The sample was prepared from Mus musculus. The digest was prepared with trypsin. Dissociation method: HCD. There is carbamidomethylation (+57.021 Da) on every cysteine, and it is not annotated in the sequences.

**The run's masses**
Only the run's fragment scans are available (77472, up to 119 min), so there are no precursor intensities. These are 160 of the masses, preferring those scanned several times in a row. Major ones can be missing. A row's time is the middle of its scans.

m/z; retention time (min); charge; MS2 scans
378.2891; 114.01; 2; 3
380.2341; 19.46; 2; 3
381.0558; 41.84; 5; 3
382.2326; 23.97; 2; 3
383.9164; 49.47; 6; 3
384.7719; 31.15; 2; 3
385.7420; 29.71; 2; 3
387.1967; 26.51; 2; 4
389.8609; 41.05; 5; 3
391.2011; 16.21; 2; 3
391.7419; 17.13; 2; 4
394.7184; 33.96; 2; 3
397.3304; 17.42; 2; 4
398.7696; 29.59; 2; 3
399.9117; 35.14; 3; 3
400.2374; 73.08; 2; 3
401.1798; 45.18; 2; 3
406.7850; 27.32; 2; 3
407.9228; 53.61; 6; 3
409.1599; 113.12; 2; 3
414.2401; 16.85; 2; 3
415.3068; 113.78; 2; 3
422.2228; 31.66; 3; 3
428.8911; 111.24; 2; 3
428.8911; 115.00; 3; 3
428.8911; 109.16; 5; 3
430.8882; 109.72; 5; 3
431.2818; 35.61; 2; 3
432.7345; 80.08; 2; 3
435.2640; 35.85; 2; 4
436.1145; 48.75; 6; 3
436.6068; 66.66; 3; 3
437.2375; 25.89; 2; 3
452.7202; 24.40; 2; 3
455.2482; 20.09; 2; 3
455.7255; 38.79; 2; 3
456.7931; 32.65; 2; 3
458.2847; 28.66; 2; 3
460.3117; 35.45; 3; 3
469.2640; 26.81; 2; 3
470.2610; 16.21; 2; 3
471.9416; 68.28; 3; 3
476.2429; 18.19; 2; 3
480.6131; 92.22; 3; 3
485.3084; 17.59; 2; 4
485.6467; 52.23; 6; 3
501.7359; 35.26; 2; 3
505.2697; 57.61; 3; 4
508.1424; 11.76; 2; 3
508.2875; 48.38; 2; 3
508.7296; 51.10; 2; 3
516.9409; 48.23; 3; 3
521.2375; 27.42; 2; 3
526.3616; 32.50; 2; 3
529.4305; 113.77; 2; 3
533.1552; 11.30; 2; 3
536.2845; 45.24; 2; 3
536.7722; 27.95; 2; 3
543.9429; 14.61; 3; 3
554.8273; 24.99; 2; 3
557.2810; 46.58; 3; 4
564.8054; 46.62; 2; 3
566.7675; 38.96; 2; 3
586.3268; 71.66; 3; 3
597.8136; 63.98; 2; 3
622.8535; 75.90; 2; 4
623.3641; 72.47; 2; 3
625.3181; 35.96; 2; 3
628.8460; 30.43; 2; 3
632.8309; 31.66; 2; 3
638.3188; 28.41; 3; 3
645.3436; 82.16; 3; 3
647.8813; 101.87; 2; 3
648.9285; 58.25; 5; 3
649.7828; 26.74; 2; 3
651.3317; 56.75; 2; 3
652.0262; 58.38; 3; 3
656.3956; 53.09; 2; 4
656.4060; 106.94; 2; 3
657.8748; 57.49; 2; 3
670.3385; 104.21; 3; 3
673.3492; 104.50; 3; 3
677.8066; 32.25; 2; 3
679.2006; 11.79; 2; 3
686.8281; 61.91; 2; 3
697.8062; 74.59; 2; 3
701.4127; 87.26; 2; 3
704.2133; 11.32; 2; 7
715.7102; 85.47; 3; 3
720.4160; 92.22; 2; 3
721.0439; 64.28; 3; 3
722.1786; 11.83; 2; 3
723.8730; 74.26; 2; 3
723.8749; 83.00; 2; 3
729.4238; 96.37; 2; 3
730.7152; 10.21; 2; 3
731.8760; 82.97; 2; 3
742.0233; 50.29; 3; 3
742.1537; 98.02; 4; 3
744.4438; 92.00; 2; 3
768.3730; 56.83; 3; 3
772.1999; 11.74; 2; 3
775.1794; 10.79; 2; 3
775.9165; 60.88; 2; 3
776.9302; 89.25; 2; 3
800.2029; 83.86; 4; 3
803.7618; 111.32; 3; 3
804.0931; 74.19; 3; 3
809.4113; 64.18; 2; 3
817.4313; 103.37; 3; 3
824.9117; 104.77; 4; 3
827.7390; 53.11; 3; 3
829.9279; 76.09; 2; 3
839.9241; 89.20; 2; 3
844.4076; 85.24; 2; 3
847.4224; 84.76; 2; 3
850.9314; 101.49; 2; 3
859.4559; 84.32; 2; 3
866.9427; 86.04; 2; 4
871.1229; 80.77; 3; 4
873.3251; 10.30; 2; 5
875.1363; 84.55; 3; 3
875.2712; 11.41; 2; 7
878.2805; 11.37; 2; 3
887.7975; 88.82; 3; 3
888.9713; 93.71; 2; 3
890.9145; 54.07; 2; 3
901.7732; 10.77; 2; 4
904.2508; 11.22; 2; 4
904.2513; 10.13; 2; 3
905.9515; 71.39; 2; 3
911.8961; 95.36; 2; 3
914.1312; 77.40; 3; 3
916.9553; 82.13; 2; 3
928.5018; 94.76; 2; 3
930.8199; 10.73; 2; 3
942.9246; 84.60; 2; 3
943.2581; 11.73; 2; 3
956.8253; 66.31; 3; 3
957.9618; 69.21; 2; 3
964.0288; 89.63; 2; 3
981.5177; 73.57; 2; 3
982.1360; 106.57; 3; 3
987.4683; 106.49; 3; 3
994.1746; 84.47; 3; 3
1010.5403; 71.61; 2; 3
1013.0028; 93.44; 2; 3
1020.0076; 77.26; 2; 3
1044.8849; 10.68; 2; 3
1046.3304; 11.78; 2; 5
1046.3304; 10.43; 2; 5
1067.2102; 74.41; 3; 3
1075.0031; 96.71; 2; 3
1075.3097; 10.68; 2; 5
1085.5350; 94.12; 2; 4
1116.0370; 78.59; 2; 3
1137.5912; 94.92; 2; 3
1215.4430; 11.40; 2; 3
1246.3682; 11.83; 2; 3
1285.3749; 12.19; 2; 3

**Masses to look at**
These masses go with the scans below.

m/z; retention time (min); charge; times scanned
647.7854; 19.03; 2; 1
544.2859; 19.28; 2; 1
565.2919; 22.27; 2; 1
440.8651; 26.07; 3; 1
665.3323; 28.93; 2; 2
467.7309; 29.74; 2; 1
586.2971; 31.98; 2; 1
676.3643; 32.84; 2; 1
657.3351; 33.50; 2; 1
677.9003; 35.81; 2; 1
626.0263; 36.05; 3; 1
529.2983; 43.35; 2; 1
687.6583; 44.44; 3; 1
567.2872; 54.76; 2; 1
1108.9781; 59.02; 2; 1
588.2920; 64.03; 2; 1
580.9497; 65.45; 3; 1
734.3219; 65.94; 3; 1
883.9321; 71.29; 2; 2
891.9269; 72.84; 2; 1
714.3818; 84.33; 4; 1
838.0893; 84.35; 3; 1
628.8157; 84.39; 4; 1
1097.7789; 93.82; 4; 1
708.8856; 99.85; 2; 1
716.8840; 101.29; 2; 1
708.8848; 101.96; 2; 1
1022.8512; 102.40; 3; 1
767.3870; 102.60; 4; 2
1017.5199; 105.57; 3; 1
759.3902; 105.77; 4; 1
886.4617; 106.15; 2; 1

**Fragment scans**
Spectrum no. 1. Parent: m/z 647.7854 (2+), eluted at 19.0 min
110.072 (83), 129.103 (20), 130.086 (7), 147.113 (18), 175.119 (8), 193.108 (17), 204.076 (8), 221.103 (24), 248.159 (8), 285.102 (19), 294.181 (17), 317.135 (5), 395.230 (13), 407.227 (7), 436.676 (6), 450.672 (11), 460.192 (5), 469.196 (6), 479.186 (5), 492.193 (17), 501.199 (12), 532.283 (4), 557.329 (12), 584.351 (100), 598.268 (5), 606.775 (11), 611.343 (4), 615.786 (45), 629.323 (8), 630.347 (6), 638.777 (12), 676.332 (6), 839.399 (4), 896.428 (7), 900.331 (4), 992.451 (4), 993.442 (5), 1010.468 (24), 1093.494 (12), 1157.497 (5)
Match: HM(ox)NGYGSHTFK
Conf.: 0.99
Ions assigned: 147.113 is y1 | 294.181 is y2 | 395.230 is y3 | 532.283 is y4 | 676.332 is y6 | 839.399 is y7 | 896.428 is y8 | 1010.468 is y9 | 1157.497 is y10 | 285.102 is b2 | 900.331 is b8 | 450.672 is b8^2 | 501.199 is b9^2 | 129.103 is y1-18 | 130.086 is y1-17 | 992.451 is y9-18 | 993.442 is y9-17 | 221.103 is b2-64 | 492.193 is b9-18^2 | 615.786 is precursor-64^2 | 638.777 is precursor-18^2 | 110.072 is imm H

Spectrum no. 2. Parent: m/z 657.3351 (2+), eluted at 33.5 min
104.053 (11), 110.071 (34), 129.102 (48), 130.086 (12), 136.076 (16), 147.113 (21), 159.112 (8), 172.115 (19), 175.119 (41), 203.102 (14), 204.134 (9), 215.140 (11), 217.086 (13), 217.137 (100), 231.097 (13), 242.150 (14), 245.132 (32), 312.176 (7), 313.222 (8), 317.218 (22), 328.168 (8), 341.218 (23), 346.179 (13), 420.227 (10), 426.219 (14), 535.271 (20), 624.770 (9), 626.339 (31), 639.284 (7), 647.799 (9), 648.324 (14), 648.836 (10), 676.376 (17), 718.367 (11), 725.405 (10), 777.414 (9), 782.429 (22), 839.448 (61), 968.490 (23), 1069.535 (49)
Match: MITEGGVSINHR
Conf.: 0.99
Ions assigned: 175.119 is y1 | 312.176 is y2 | 426.219 is y3 | 626.339 is y5 | 725.405 is y6 | 782.429 is y7 | 839.448 is y8 | 420.227 is y8^2 | 968.490 is y9 | 1069.535 is y10 | 535.271 is y10^2 | 245.132 is b2 | 346.179 is b3 | 328.168 is b3-18 | 217.137 is a2 | 648.324 is precursor-18^2 | 203.102 is internal TE-28 | 215.140 is internal IT | 231.097 is internal TE | 104.053 is imm M | 110.071 is imm H

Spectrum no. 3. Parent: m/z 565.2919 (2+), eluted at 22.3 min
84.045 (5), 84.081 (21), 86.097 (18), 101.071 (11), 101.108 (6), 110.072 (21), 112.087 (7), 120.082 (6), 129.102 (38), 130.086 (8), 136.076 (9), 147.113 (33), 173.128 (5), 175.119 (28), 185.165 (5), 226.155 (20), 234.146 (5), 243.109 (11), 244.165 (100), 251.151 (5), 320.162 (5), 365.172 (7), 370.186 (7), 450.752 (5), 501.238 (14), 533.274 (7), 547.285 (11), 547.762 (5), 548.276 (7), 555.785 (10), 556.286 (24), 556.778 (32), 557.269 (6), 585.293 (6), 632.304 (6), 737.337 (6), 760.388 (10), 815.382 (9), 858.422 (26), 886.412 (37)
Match: (ac)-GNRPGYAGAPK
Conf.: 0.35
Ions assigned: 147.113 is y1 | 244.165 is y2 | 760.388 is y8 | 370.186 is b3 | 815.382 is b8 | 886.412 is b9 | 129.102 is y1-18 | 130.086 is y1-17 | 226.155 is y2-18 | 858.422 is a9 | 556.286 is precursor-18^2 | 556.778 is precursor-17^2 | 84.081 is imm K-17 | 101.108 is imm K | 112.087 is imm R-17 | 136.076 is imm Y

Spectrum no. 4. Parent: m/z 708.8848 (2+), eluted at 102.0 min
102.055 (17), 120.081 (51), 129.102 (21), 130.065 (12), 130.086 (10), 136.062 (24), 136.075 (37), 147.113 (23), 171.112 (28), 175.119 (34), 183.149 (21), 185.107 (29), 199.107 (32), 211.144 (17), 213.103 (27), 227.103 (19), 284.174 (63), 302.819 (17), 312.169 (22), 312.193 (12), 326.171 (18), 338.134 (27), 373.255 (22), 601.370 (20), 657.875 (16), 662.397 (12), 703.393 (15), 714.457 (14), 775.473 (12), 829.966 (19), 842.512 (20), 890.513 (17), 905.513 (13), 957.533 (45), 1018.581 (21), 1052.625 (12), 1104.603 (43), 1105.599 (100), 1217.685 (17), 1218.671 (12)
Match: (+26)-VWSQDLFLQVR
Conf.: 0.75
Ions assigned: 175.119 is y1 | 662.397 is y5 | 775.473 is y6 | 890.513 is y7 | 1018.581 is y8 | 1105.599 is y9 | 312.169 is b2 | 284.174 is a2 | 120.081 is imm F

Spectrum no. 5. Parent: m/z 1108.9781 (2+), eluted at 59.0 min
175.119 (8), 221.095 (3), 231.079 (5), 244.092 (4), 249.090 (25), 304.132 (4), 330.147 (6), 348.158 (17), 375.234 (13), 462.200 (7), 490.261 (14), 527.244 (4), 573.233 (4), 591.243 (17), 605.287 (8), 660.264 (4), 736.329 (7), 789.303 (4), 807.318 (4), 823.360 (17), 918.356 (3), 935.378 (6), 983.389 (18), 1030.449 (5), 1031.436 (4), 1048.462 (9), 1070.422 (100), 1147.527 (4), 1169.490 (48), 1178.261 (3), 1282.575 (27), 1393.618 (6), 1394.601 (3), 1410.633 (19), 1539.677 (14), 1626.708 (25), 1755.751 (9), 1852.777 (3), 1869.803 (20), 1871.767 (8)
Match: M(ox)TVNESEQLVSCSMDDTVR
Conf.: 0.99
Ions assigned: 175.119 is y1 | 375.234 is y3 | 490.261 is y4 | 605.287 is y5 | 736.329 is y6 | 823.360 is y7 | 983.389 is y8 | 1070.422 is y9 | 1169.490 is y10 | 1282.575 is y11 | 1410.633 is y12 | 1539.677 is y13 | 1626.708 is y14 | 1755.751 is y15 | 1869.803 is y16 | 249.090 is b2 | 348.158 is b3 | 462.200 is b4 | 591.243 is b5 | 807.318 is b7 | 935.378 is b8 | 1048.462 is b9 | 1147.527 is b10 | 1394.601 is b12 | 1393.618 is y12-17 | 1852.777 is y16-17 | 231.079 is b2-18 | 330.147 is b3-18 | 527.244 is b5-64 | 573.233 is b5-18 | 660.264 is b6-18 | 789.303 is b7-18 | 918.356 is b8-17 | 1030.449 is b9-18 | 1031.436 is b9-17 | 221.095 is a2 | 244.092 is internal NE

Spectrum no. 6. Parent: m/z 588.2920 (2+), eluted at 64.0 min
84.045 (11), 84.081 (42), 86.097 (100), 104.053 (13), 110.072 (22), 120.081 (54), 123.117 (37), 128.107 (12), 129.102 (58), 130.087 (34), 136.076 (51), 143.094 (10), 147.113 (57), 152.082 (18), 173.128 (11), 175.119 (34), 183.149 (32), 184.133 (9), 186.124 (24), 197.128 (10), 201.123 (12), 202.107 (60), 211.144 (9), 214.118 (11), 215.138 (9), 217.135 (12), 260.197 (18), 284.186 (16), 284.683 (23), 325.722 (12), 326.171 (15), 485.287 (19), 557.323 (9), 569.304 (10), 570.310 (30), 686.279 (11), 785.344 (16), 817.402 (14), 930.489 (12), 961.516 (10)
Match: (ac)-HDDYLVMLK
Conf.: 0.80
Ions assigned: 147.113 is y1 | 260.197 is y2 | 686.279 is b5 | 785.344 is b6 | 129.102 is y1-18 | 130.087 is y1-17 | 152.082 is a1 | 84.081 is imm K-17 | 86.097 is imm L/I | 104.053 is imm M | 110.072 is imm H | 136.076 is imm Y

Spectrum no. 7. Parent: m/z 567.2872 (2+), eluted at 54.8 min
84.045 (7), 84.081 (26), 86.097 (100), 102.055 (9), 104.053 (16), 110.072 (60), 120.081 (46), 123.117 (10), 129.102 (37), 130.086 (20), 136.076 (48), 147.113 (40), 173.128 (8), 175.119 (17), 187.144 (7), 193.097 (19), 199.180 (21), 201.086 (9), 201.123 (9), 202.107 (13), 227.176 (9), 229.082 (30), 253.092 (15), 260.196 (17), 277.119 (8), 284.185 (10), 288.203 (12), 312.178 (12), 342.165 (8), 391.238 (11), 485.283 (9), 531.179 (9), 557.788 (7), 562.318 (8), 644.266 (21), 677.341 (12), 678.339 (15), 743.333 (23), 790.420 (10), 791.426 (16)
Match: HDDYLVMLK
Conf.: 0.99
Ions assigned: 147.113 is y1 | 260.196 is y2 | 391.238 is y3 | 253.092 is b2 | 531.179 is b4 | 644.266 is b5 | 743.333 is b6 | 129.102 is y1-18 | 130.086 is y1-17 | 84.081 is imm K-17 | 86.097 is imm L/I | 104.053 is imm M | 110.072 is imm H | 136.076 is imm Y

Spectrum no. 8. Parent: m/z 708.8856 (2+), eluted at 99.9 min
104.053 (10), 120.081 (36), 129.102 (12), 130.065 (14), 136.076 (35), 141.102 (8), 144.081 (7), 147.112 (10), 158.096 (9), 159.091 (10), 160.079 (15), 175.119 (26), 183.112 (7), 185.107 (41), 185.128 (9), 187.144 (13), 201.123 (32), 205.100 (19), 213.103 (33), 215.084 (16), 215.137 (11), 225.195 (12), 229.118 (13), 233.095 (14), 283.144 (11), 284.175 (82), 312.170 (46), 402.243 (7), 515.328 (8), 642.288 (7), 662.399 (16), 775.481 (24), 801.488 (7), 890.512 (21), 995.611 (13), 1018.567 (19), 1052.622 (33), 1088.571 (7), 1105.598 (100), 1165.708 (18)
Match: (+26)-VWSQDLFLQVR
Conf.: 0.75
Ions assigned: 175.119 is y1 | 402.243 is y3 | 515.328 is y4 | 662.399 is y5 | 775.481 is y6 | 890.512 is y7 | 1018.567 is y8 | 1105.598 is y9 | 312.170 is b2 | 642.288 is b5 | 1088.571 is y9-17 | 284.175 is a2 | 201.123 is internal DL-28 | 229.118 is internal DL | 120.081 is imm F | 159.091 is imm W

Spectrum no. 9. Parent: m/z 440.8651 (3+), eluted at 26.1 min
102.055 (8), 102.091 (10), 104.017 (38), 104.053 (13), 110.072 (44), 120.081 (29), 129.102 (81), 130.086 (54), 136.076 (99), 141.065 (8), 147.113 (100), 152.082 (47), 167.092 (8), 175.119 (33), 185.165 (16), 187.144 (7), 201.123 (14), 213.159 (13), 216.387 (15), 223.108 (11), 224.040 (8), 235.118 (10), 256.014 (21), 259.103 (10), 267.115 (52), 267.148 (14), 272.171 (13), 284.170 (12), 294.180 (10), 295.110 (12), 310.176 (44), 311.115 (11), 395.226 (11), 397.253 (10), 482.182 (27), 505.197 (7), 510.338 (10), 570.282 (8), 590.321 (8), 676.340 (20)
Relative to scan 1, the neutral mass is about 26.02 Da heavier. Recurring here: scan 1's y1, y2, y3 and y6. Shifted by that mass: that scan's b2 to 311.115.
Match: (+26)-HM(ox)NGYGSHTFK
Conf.: 0.75
Alternative assignments: (+26)-H(ox)MNGYGSHTFK (0.15)
Ions assigned for the leading candidate: 147.113 is y1 | 294.180 is y2 | 395.226 is y3 | 676.340 is y6 | 311.115 is b2 | 482.182 is b4 | 129.102 is y1-18 | 130.086 is y1-17 | 505.197 is b9-18^2 | 104.053 is imm M | 110.072 is imm H | 120.081 is imm F | 136.076 is imm Y

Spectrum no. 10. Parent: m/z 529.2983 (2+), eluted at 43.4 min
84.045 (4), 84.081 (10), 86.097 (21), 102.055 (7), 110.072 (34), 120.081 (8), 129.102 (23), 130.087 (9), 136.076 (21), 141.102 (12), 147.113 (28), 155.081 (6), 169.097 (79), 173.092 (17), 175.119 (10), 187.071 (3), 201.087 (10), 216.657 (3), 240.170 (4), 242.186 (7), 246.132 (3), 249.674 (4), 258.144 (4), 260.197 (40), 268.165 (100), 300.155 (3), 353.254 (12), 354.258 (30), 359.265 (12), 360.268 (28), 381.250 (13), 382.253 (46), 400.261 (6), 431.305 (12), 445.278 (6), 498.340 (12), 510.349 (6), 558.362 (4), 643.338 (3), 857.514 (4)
Match: AEGEIIGIQK
Conf.: 0.90
Ions assigned: 147.113 is y1 | 445.278 is y4 | 558.362 is y5 | 857.514 is y8 | 201.087 is b2 | 129.102 is y1-18 | 130.087 is y1-17 | 258.144 is y2-17 | 173.092 is a2 | 84.045 is imm E-18 | 84.081 is imm K-17 | 86.097 is imm L/I | 102.055 is imm E

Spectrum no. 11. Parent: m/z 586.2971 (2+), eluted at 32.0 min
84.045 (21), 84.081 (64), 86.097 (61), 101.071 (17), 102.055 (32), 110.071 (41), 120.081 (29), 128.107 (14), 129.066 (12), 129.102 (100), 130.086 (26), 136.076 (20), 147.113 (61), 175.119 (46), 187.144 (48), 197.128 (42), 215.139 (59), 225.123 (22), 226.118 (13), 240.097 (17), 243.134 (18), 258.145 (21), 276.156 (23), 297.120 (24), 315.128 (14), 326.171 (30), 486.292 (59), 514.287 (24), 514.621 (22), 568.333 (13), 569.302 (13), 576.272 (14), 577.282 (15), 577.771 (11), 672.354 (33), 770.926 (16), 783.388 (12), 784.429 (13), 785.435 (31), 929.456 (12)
Match: ELEQGEPIEK
Conf.: 0.99
Ions assigned: 147.113 is y1 | 276.156 is y2 | 486.292 is y4 | 672.354 is y6 | 929.456 is y8 | 243.134 is b2 | 129.102 is y1-18 | 130.086 is y1-17 | 258.145 is y2-18 | 783.388 is y7-17 | 225.123 is b2-18 | 102.055 is a1 | 215.139 is a2 | 297.120 is internal EQG-18 | 315.128 is internal EQG | 84.045 is imm E-18 | 84.081 is imm K-17 | 86.097 is imm L/I | 101.071 is imm Q

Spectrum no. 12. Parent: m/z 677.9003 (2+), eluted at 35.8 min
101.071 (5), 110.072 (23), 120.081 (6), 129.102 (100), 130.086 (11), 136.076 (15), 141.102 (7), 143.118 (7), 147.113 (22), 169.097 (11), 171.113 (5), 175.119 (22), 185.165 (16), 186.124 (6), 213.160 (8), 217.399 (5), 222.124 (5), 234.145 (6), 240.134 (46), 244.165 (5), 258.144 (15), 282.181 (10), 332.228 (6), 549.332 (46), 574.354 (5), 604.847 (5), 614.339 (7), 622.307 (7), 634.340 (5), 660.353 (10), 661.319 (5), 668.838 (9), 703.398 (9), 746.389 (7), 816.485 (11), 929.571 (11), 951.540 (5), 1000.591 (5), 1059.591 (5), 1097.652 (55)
Match: KEPALLELEGKK
Conf.: 0.99
Ions assigned: 147.113 is y1 | 332.228 is y3 | 574.354 is y5 | 703.398 is y6 | 816.485 is y7 | 929.571 is y8 | 1097.652 is y10 | 549.332 is y10^2 | 258.144 is b2 | 604.847 is b11^2 | 129.102 is y1-18 | 130.086 is y1-17 | 240.134 is b2-18 | 141.102 is internal PA-28 | 169.097 is internal PA | 186.124 is internal GK | 282.181 is internal PAL

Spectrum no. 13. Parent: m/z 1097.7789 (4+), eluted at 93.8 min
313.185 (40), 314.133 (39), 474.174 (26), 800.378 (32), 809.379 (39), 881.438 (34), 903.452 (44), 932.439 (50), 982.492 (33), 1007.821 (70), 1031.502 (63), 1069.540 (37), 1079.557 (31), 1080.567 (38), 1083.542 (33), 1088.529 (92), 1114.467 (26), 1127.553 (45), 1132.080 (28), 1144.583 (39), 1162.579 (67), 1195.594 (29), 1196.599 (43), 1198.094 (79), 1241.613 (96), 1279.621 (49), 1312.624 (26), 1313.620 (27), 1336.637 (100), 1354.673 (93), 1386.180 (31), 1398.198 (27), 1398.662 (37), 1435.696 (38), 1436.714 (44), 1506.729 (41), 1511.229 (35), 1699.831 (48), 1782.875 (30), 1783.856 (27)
Match: QALVEFEDVLGACNAVNYAADNQIYIAGHPAFVNYSTSQK
Conf.: 0.90
Ions assigned: 1241.613 is y11 | 1435.696 is y13 | 1506.729 is y14 | 1782.875 is y16 | 1069.540 is y19^2 | 1162.579 is y21^2 | 1198.094 is y22^2 | 1279.621 is y23^2 | 1336.637 is y24^2 | 1386.180 is y25^2 | 313.185 is b3 | 932.439 is b8 | 1031.502 is b9 | 1144.583 is b10 | 809.379 is y7-18 | 800.378 is b7-17 | 1127.553 is b10-17 | 1699.831 is b16-17

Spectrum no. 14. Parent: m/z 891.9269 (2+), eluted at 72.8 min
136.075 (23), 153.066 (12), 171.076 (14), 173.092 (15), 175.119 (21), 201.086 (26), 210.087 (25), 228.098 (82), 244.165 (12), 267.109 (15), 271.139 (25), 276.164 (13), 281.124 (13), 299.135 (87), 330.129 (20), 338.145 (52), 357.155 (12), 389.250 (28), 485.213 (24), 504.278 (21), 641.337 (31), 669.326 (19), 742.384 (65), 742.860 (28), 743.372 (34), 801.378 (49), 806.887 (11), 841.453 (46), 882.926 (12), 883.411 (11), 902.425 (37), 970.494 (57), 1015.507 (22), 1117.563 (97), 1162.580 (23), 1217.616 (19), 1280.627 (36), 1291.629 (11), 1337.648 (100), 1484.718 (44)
Match: (ac)-GAGAFGYFEVTHDITR
Conf.: 0.70
Ions assigned: 175.119 is y1 | 276.164 is y2 | 389.250 is y3 | 504.278 is y4 | 641.337 is y5 | 742.384 is y6 | 841.453 is y7 | 970.494 is y8 | 1117.563 is y9 | 1280.627 is y10 | 1337.648 is y11 | 669.326 is y11^2 | 1484.718 is y12 | 742.860 is y12^2 | 806.887 is y14^2 | 171.076 is b2 | 228.098 is b3 | 299.135 is b4 | 153.066 is b2-18 | 210.087 is b3-18 | 281.124 is b4-18 | 485.213 is b6-18 | 271.139 is a4 | 882.926 is precursor-18^2 | 883.411 is precursor-17^2 | 136.075 is imm Y

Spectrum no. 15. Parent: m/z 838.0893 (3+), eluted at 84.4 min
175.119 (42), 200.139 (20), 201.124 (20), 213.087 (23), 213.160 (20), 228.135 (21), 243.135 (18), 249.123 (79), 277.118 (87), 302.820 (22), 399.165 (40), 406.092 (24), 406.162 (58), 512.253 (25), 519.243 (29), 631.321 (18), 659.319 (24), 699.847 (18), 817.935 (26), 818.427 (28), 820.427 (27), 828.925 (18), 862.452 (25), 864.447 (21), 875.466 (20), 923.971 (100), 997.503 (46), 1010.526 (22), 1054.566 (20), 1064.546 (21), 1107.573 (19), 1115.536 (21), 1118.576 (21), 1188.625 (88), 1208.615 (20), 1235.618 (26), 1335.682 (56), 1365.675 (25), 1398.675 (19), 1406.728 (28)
Match: FEELFPDWIFPSESERDKIK
Conf.: 0.90
Ions assigned: 1188.625 is y10 | 1335.682 is y11 | 817.935 is y13^2 | 923.971 is y15^2 | 997.503 is y16^2 | 1118.576 is y18^2 | 277.118 is b2 | 406.162 is b3 | 519.243 is b4 | 249.123 is a2 | 213.087 is internal PD | 243.135 is internal EL | 399.165 is internal PDW | 512.253 is internal PDWI | 659.319 is internal PDWIF

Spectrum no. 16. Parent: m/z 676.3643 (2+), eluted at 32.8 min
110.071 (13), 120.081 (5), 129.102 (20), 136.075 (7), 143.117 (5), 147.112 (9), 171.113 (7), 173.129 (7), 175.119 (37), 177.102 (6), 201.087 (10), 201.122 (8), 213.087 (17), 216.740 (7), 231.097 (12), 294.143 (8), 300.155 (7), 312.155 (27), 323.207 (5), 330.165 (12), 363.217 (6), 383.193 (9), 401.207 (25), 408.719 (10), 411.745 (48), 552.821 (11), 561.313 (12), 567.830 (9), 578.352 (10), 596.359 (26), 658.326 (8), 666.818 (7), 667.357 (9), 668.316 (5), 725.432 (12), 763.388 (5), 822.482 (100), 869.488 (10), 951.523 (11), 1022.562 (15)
Match: ETVAEPPKVPER
Conf.: 0.99
Ions assigned: 175.119 is y1 | 725.432 is y6 | 363.217 is y6^2 | 822.482 is y7 | 411.745 is y7^2 | 1022.562 is y9 | 561.313 is y10^2 | 231.097 is b2 | 330.165 is b3 | 401.207 is b4 | 951.523 is b9 | 213.087 is b2-18 | 312.155 is b3-18 | 383.193 is b4-18 | 667.357 is precursor-18^2 | 143.117 is internal VA-28 | 171.113 is internal VA | 173.129 is internal TV-28 | 201.087 is internal AE | 201.122 is internal TV | 300.155 is internal VAE | 323.207 is internal PPK

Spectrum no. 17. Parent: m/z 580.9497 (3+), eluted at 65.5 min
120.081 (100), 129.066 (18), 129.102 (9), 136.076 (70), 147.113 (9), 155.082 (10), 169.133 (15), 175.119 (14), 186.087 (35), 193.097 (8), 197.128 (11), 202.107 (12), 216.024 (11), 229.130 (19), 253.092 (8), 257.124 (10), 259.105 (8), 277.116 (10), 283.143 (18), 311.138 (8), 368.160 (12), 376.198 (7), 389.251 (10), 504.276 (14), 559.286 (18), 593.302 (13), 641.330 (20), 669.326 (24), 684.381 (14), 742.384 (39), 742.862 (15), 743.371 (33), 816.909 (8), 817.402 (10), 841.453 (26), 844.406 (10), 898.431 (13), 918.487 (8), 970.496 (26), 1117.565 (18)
Match: GAGAFGYFEVTHDITR
Conf.: 0.99
Ions assigned: 175.119 is y1 | 389.251 is y3 | 504.276 is y4 | 641.330 is y5 | 742.384 is y6 | 841.453 is y7 | 970.496 is y8 | 1117.565 is y9 | 559.286 is y9^2 | 669.326 is y11^2 | 742.862 is y12^2 | 129.066 is b2 | 186.087 is b3 | 257.124 is b4 | 229.130 is a4 | 253.092 is internal HD | 277.116 is internal FE | 283.143 is internal YF-28 | 311.138 is internal YF | 368.160 is internal FGY | 120.081 is imm F | 136.076 is imm Y

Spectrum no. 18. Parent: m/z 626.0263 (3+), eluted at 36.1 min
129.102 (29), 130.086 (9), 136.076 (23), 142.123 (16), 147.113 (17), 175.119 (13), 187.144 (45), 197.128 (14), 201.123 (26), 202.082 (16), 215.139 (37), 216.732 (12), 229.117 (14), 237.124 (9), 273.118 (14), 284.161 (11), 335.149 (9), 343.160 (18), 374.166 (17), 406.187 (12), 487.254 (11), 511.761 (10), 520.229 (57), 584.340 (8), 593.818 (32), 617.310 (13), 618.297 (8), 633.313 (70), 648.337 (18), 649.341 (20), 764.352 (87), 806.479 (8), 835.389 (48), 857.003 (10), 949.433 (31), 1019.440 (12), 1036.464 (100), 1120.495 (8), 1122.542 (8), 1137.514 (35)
Match: YTGTRPSNLAKNTILVK
Conf.: 0.60
Ions assigned: 147.113 is y1 | 806.479 is y15^2 | 857.003 is y16^2 | 129.102 is y1-18 | 130.086 is y1-17 | 237.124 is a2 | 136.076 is imm Y
Another precursor seems to contribute: ITSNAMINACR (2+), giving 175.119 is y1 | 215.139 is b2 | 335.149 is y2 | 406.187 is y3 | 487.254 is b5 | 520.229 is y4 | 633.313 is y5 | 764.352 is y6 | 835.389 is y7 | 949.433 is y8 | 1036.464 is y9 | 1137.514 is y10

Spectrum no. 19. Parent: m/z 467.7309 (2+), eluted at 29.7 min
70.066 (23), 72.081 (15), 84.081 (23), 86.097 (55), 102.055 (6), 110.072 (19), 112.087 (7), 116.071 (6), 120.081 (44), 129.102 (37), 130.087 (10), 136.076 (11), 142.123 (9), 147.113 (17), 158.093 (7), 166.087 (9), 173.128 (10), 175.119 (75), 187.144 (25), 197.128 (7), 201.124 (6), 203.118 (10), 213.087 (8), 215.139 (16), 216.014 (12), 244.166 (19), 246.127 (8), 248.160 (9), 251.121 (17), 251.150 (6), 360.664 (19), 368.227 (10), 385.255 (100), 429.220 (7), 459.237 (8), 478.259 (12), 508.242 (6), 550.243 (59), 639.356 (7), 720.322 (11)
Match: LTPDMETK
Conf.: 0.99
Ions assigned: 147.113 is y1 | 248.160 is y2 | 508.242 is y4 | 720.322 is y6 | 360.664 is y6^2 | 215.139 is b2 | 129.102 is y1-18 | 130.087 is y1-17 | 197.128 is b2-18 | 187.144 is a2 | 70.066 is imm P | 84.081 is imm K-17 | 86.097 is imm L/I | 102.055 is imm E

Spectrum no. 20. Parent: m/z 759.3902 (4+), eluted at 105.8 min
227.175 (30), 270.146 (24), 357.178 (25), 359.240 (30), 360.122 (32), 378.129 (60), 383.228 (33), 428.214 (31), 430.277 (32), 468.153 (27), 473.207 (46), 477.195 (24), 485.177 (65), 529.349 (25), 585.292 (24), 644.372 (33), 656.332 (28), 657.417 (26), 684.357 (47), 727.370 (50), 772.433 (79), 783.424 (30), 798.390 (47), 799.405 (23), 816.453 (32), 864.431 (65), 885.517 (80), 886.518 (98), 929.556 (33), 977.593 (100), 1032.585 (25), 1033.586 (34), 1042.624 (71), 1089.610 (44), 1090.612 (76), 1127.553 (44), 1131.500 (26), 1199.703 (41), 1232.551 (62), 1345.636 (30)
Match: LTAFELVYEQIPATLITDSMAAAAMAHR
Conf.: 0.90
Ions assigned: 585.292 is y5 | 656.332 is y6 | 727.370 is y7 | 1131.500 is y11 | 1232.551 is y12 | 1345.636 is y13 | 864.431 is y17^2

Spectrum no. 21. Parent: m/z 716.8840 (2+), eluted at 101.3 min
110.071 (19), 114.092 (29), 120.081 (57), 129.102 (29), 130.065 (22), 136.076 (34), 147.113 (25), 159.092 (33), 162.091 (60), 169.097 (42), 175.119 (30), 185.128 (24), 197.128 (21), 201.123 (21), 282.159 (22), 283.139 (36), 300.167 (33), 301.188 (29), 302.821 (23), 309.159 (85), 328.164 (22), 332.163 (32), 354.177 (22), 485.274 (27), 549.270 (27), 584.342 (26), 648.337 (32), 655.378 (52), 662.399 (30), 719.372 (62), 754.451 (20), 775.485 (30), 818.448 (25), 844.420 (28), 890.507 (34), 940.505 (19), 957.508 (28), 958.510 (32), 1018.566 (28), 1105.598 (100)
Match: (ac)-VWSQDLFLQVR
Conf.: 0.75
Ions assigned: 175.119 is y1 | 662.399 is y5 | 775.485 is y6 | 890.507 is y7 | 1018.566 is y8 | 1105.598 is y9 | 328.164 is b2 | 114.092 is a1 | 300.167 is a2 | 120.081 is imm F | 159.092 is imm W

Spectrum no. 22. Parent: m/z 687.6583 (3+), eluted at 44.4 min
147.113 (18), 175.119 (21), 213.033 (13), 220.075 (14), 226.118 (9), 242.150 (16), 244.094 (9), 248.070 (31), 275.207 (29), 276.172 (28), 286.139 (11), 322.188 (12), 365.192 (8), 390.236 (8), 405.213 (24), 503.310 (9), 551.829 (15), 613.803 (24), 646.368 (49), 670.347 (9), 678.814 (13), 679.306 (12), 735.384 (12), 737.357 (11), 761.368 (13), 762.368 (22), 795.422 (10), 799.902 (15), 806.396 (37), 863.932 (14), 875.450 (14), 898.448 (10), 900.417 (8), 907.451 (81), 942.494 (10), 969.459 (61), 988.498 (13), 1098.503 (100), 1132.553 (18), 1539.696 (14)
Match: SCSQEERIEFYELDKK
Conf.: 0.99
Ions assigned: 147.113 is y1 | 275.207 is y2 | 390.236 is y3 | 795.422 is y6 | 942.494 is y7 | 735.384 is y11^2 | 799.902 is y12^2 | 863.932 is y13^2 | 907.451 is y14^2 | 248.070 is b2 | 898.448 is y14-18^2 | 220.075 is a2
Another precursor seems to contribute: FKEYCPQVFR (2+), giving 175.119 is y1 | 276.172 is b2 | 322.188 is y2 | 405.213 is b3 | 646.368 is y5 | 806.396 is y6 | 969.459 is y7 | 1098.503 is y8

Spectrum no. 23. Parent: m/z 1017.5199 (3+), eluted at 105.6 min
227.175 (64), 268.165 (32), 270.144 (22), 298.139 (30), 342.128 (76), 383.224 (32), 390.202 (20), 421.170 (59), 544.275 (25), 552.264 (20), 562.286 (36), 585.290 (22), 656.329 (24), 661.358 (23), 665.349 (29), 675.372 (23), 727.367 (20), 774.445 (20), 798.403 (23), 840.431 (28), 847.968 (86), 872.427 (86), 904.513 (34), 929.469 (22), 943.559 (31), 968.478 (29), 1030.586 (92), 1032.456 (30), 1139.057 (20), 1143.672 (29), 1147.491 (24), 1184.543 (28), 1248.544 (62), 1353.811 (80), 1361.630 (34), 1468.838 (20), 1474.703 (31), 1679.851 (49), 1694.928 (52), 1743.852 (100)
Against scan 20, this peptide measures about 16.01 Da heavier. Recurring here: that scan's y5, y6 and y7. Moved by the same mass, divided by the ion's charge: scan 20's y11 to 1147.491, y12 to 1248.544, y13 to 1361.630, y17^2 to 872.427.
Match: LTAFELVYEQIPATLITDSM(ox)AAAAMAHR
Conf.: 0.90
Ions assigned: 585.290 is y5 | 656.329 is y6 | 727.367 is y7 | 798.403 is y8 | 1032.456 is y10 | 1147.491 is y11 | 1248.544 is y12 | 1361.630 is y13 | 1474.703 is y14 | 1743.852 is y17 | 872.427 is y17^2 | 1139.057 is y21^2 | 562.286 is b5 | 675.372 is b6 | 774.445 is b7 | 968.478 is y10-64 | 1184.543 is y12-64 | 1679.851 is y17-64 | 840.431 is y17-64^2 | 268.165 is b3-18 | 544.275 is b5-18 | 270.144 is internal PAT | 390.202 is internal FEL | 421.170 is internal YEQ
Another precursor seems to contribute: LLLPEDPLISGLLNSQALK (2+), giving 227.175 is b2 | 943.559 is y9 | 1030.586 is y10 | 1143.672 is y11 | 1353.811 is y13 | 1468.838 is y14 | 1694.928 is y16

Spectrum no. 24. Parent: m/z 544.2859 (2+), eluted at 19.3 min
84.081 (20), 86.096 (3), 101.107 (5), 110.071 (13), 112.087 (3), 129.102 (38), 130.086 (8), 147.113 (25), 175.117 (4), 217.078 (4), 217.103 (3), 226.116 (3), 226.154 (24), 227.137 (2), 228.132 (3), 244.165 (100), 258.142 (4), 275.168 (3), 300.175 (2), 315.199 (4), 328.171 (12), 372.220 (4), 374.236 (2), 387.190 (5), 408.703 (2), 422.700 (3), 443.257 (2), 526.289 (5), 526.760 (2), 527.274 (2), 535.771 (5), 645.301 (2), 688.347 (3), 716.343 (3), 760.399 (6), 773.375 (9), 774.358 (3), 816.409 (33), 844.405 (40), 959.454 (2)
Match: GNRPGYAGAPK
Conf.: 0.99
Ions assigned: 147.113 is y1 | 244.165 is y2 | 315.199 is y3 | 372.220 is y4 | 443.257 is y5 | 760.399 is y8 | 328.171 is b3 | 645.301 is b6 | 716.343 is b7 | 773.375 is b8 | 387.190 is b8^2 | 844.405 is b9 | 422.700 is b9^2 | 129.102 is y1-18 | 130.086 is y1-17 | 226.154 is y2-18 | 227.137 is y2-17 | 300.175 is a3 | 688.347 is a7 | 816.409 is a9 | 535.771 is precursor-17^2 | 226.116 is internal GAP | 84.081 is imm K-17 | 101.107 is imm K | 112.087 is imm R-17

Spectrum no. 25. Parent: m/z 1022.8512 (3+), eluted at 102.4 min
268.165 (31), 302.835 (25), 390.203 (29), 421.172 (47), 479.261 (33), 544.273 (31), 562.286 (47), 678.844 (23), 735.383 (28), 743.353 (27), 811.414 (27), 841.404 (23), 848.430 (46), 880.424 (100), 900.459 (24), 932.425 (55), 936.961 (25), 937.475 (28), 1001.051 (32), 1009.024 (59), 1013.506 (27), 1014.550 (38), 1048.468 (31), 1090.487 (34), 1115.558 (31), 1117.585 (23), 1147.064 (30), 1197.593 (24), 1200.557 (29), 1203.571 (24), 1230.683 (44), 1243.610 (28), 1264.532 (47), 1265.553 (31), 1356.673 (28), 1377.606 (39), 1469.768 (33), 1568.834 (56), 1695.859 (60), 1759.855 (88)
Against scan 23, the neutral mass is about 15.99 Da heavier. Shared peaks include scan 23's b5. Moved by the same mass: that scan's y7 to 743.353, y10 to 1048.468, y12 to 1264.532, y13 to 1377.606, y17 to 1759.855.
Match: LTAFELVYEQIPATLITDSM(ox)AAAAM(ox)AHR
Conf.: 0.90
Ions assigned: 743.353 is y7 | 1048.468 is y10 | 1264.532 is y12 | 1377.606 is y13 | 1759.855 is y17 | 880.424 is y17^2 | 936.961 is y18^2 | 1147.064 is y21^2 | 562.286 is b5 | 848.430 is y17-64^2 | 268.165 is b3-18 | 544.273 is b5-18 | 390.203 is internal FEL | 421.172 is internal YEQ

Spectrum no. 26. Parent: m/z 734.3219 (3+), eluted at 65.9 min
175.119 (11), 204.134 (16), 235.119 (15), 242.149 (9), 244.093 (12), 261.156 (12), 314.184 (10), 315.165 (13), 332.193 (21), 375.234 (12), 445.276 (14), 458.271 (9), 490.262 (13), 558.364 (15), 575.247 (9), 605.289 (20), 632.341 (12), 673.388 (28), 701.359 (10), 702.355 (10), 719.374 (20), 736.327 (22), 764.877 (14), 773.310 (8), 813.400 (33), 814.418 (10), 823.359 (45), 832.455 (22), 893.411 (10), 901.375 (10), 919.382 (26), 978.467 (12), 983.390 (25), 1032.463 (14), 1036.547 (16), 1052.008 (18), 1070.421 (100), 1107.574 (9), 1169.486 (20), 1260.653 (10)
Relative to scan 5, the neutral mass is about 16.00 Da lighter. The peaks in common include that scan's y3, y4, y5, y6, y7, y8, y9 and y10. Shifted by that mass: that scan's b5 to 575.247, b8 to 919.382, b9 to 1032.463.
Match: MTVNESEQLVSCSMDDTVR
Conf.: 0.99
Ions assigned: 175.119 is y1 | 375.234 is y3 | 490.262 is y4 | 605.289 is y5 | 736.327 is y6 | 823.359 is y7 | 983.390 is y8 | 1070.421 is y9 | 1169.486 is y10 | 575.247 is b5 | 919.382 is b8 | 1032.463 is b9 | 773.310 is b7-18 | 901.375 is b8-18 | 242.149 is internal QL | 244.093 is internal NE | 315.165 is internal TVN
Another precursor seems to contribute: KFIQDSIFGLCPHMTEDNKDLIQGK (4+), giving 204.134 is y2 | 332.193 is y3 | 445.276 is y4 | 558.364 is y5 | 632.341 is b5 | 673.388 is y6 | 719.374 is b6 | 832.455 is b7 | 1036.547 is b9

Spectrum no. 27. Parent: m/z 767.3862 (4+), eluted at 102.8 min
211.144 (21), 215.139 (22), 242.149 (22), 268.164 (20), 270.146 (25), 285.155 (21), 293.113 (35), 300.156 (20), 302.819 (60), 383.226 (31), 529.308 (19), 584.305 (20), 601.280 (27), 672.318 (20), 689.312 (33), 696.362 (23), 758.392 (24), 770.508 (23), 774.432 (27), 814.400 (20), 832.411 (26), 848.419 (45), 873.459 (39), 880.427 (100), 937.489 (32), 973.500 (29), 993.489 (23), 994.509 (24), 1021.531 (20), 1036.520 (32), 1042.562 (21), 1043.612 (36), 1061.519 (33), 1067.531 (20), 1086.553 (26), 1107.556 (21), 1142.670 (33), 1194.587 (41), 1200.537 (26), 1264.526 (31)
Compared with scan 23, the neutral mass is about 15.98 Da heavier. Recurring here: scan 23's b7. Shifted by that mass, divided by the ion's charge: scan 23's y5 to 601.280, y6 to 672.318, y12 to 1264.526, y17^2 to 880.427.
Match: LTAFELVYEQIPATLITDSM(ox)AAAAM(ox)AHR
Conf.: 0.90
Ions assigned: 601.280 is y5 | 672.318 is y6 | 814.400 is y8 | 1264.526 is y12 | 689.312 is y13^2 | 880.427 is y17^2 | 215.139 is b2 | 774.432 is b7 | 937.489 is b8 | 1194.587 is b10 | 1200.537 is y12-64 | 848.419 is y17-64^2 | 268.164 is b3-18 | 285.155 is internal AAAA | 383.226 is internal IPAT

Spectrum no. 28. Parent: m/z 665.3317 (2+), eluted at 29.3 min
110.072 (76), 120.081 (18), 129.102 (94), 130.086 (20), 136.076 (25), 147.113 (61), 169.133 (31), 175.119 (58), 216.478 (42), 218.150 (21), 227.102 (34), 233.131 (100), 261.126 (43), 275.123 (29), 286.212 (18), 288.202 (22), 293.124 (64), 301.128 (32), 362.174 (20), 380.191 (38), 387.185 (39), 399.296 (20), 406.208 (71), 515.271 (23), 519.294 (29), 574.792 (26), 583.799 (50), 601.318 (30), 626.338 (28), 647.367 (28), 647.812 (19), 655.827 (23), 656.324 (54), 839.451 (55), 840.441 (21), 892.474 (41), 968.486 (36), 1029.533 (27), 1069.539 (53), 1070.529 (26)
Compared with scan 2, the neutral mass is about 15.99 Da heavier. Shared peaks include that scan's y1, y5, y8, y9 and y10. Moved by the same mass: that scan's b2 to 261.126, b3 to 362.174.
Match: M(ox)ITEGGVSINHR
Conf.: 0.90
Ions assigned: 175.119 is y1 | 626.338 is y5 | 839.451 is y8 | 968.486 is y9 | 1069.539 is y10 | 261.126 is b2 | 362.174 is b3 | 840.441 is b9-64 | 233.131 is a2 | 656.324 is precursor-18^2 | 110.072 is imm H

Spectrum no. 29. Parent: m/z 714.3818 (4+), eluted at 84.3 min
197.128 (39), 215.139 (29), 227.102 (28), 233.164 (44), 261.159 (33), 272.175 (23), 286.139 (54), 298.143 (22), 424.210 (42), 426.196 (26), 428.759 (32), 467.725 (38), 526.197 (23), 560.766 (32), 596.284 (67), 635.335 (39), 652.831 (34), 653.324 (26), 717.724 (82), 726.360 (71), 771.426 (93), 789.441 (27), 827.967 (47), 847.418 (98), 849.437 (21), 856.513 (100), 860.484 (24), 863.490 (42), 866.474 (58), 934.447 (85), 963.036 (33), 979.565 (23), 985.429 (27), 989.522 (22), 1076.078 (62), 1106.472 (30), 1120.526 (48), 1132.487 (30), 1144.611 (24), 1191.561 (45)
Match: GVEITGFPEAQALGLQVFHAGTALKDGK
Conf.: 0.90
Ions assigned: 789.441 is y8 | 860.484 is y9 | 1144.611 is y11 | 771.426 is y15^2 | 827.967 is y16^2 | 863.490 is y17^2 | 963.036 is y19^2 | 1076.078 is y21^2 | 717.724 is y21^3 | 286.139 is b3 | 426.196 is internal PEAQ
Another precursor seems to contribute: LDSQNAQGYEWIFIAWSPDHSHVR (4+), giving 635.335 is y5 | 847.418 is y7 | 934.447 is y8 | 1106.472 is b10 | 1120.526 is y9 | 1191.561 is y10

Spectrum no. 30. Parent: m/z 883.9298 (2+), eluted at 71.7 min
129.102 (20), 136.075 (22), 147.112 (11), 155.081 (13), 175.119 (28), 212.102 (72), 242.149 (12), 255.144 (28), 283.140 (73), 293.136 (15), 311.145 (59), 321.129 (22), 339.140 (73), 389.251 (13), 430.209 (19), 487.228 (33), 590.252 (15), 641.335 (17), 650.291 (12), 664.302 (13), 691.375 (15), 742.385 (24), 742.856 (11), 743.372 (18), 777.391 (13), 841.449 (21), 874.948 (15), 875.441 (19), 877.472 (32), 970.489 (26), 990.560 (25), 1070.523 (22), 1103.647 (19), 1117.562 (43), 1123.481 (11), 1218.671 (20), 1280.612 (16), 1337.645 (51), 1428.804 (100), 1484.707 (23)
Relative to scan 17, this peptide measures about 26.02 Da heavier. Shared peaks include scan 17's y1, y3, y5, y6, y7, y8, y9 and y12^2. Shifted by that mass: that scan's b2 to 155.081, b3 to 212.102, b4 to 283.140.
Match: (+26)-GAGAFGYFEVTHDITR
Conf.: 0.90
Ions assigned: 175.119 is y1 | 389.251 is y3 | 641.335 is y5 | 742.385 is y6 | 841.449 is y7 | 970.489 is y8 | 1117.562 is y9 | 1280.612 is y10 | 1337.645 is y11 | 1484.707 is y12 | 742.856 is y12^2 | 155.081 is b2 | 212.102 is b3 | 283.140 is b4 | 430.209 is b5 | 487.228 is b6 | 650.291 is b7 | 255.144 is a4 | 136.075 is imm Y

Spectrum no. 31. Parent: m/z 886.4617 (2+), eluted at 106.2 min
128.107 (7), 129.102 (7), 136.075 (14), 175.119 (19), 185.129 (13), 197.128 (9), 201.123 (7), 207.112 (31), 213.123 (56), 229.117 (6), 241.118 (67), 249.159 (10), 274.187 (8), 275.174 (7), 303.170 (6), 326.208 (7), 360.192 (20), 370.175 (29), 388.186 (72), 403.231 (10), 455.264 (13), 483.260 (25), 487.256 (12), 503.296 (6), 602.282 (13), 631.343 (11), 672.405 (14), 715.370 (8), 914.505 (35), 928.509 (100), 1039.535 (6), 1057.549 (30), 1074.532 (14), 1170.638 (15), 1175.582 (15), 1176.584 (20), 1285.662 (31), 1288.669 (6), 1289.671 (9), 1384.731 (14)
Match: no peptide assigned

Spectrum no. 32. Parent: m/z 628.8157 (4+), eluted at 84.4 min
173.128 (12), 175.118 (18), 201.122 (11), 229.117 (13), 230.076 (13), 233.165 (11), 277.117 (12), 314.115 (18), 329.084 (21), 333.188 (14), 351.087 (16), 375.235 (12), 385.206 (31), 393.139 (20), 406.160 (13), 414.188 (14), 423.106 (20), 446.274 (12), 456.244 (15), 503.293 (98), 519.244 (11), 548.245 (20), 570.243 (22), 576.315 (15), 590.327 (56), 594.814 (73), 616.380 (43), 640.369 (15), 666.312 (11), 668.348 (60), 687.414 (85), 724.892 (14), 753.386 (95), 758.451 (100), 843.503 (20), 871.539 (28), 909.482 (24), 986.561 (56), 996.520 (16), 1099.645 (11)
The same neutral mass as scan 15, at another charge and at about the same time. Recurring here: that scan's b2, b3 and b4.
Match: FEELFPDWIFPSESERDKIK
Conf.: 0.90
Ions assigned: 594.814 is y10^2 | 668.348 is y11^2 | 724.892 is y12^2 | 277.117 is b2 | 406.160 is b3 | 519.244 is b4 | 666.312 is b5
Another precursor seems to contribute: GVIDLAALGITGR (2+), giving 175.118 is y1 | 333.188 is y3 | 385.206 is b4 | 446.274 is y4 | 503.293 is y5 | 616.380 is y6 | 640.369 is b7 | 687.414 is y7 | 758.451 is y8 | 871.539 is y9 | 986.561 is y10 | 1099.645 is y11

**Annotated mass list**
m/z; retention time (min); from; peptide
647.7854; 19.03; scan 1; HM(ox)NGYGSHTFK
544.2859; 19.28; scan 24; GNRPGYAGAPK
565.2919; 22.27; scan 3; (ac)-GNRPGYAGAPK (only a guess)
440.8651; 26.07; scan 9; (+26)-HM(ox)NGYGSHTFK (site uncertain)
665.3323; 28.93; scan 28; M(ox)ITEGGVSINHR
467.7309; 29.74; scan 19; LTPDMETK
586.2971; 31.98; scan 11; ELEQGEPIEK
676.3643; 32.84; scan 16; ETVAEPPKVPER
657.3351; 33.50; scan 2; MITEGGVSINHR
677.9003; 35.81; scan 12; KEPALLELEGKK
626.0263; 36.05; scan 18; YTGTRPSNLAKNTILVK (uncertain)
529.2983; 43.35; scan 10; AEGEIIGIQK
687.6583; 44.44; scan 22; SCSQEERIEFYELDKK
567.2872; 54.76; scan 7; HDDYLVMLK
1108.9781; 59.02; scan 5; M(ox)TVNESEQLVSCSMDDTVR
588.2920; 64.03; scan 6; (ac)-HDDYLVMLK (uncertain)
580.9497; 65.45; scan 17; GAGAFGYFEVTHDITR
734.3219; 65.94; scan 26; MTVNESEQLVSCSMDDTVR
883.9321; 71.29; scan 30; (+26)-GAGAFGYFEVTHDITR
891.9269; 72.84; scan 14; (ac)-GAGAFGYFEVTHDITR (uncertain)
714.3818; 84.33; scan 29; GVEITGFPEAQALGLQVFHAGTALKDGK
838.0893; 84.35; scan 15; FEELFPDWIFPSESERDKIK
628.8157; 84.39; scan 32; FEELFPDWIFPSESERDKIK
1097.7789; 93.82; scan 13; QALVEFEDVLGACNAVNYAADNQIYIAGHPAFVNYSTSQK
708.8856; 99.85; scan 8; (+26)-VWSQDLFLQVR (uncertain)
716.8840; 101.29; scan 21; (ac)-VWSQDLFLQVR (uncertain)
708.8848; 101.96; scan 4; (+26)-VWSQDLFLQVR (uncertain)
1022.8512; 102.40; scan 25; LTAFELVYEQIPATLITDSM(ox)AAAAM(ox)AHR
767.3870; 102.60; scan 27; LTAFELVYEQIPATLITDSM(ox)AAAAM(ox)AHR
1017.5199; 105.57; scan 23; LTAFELVYEQIPATLITDSM(ox)AAAAMAHR
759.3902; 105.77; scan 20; LTAFELVYEQIPATLITDSMAAAAMAHR
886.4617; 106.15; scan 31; unknown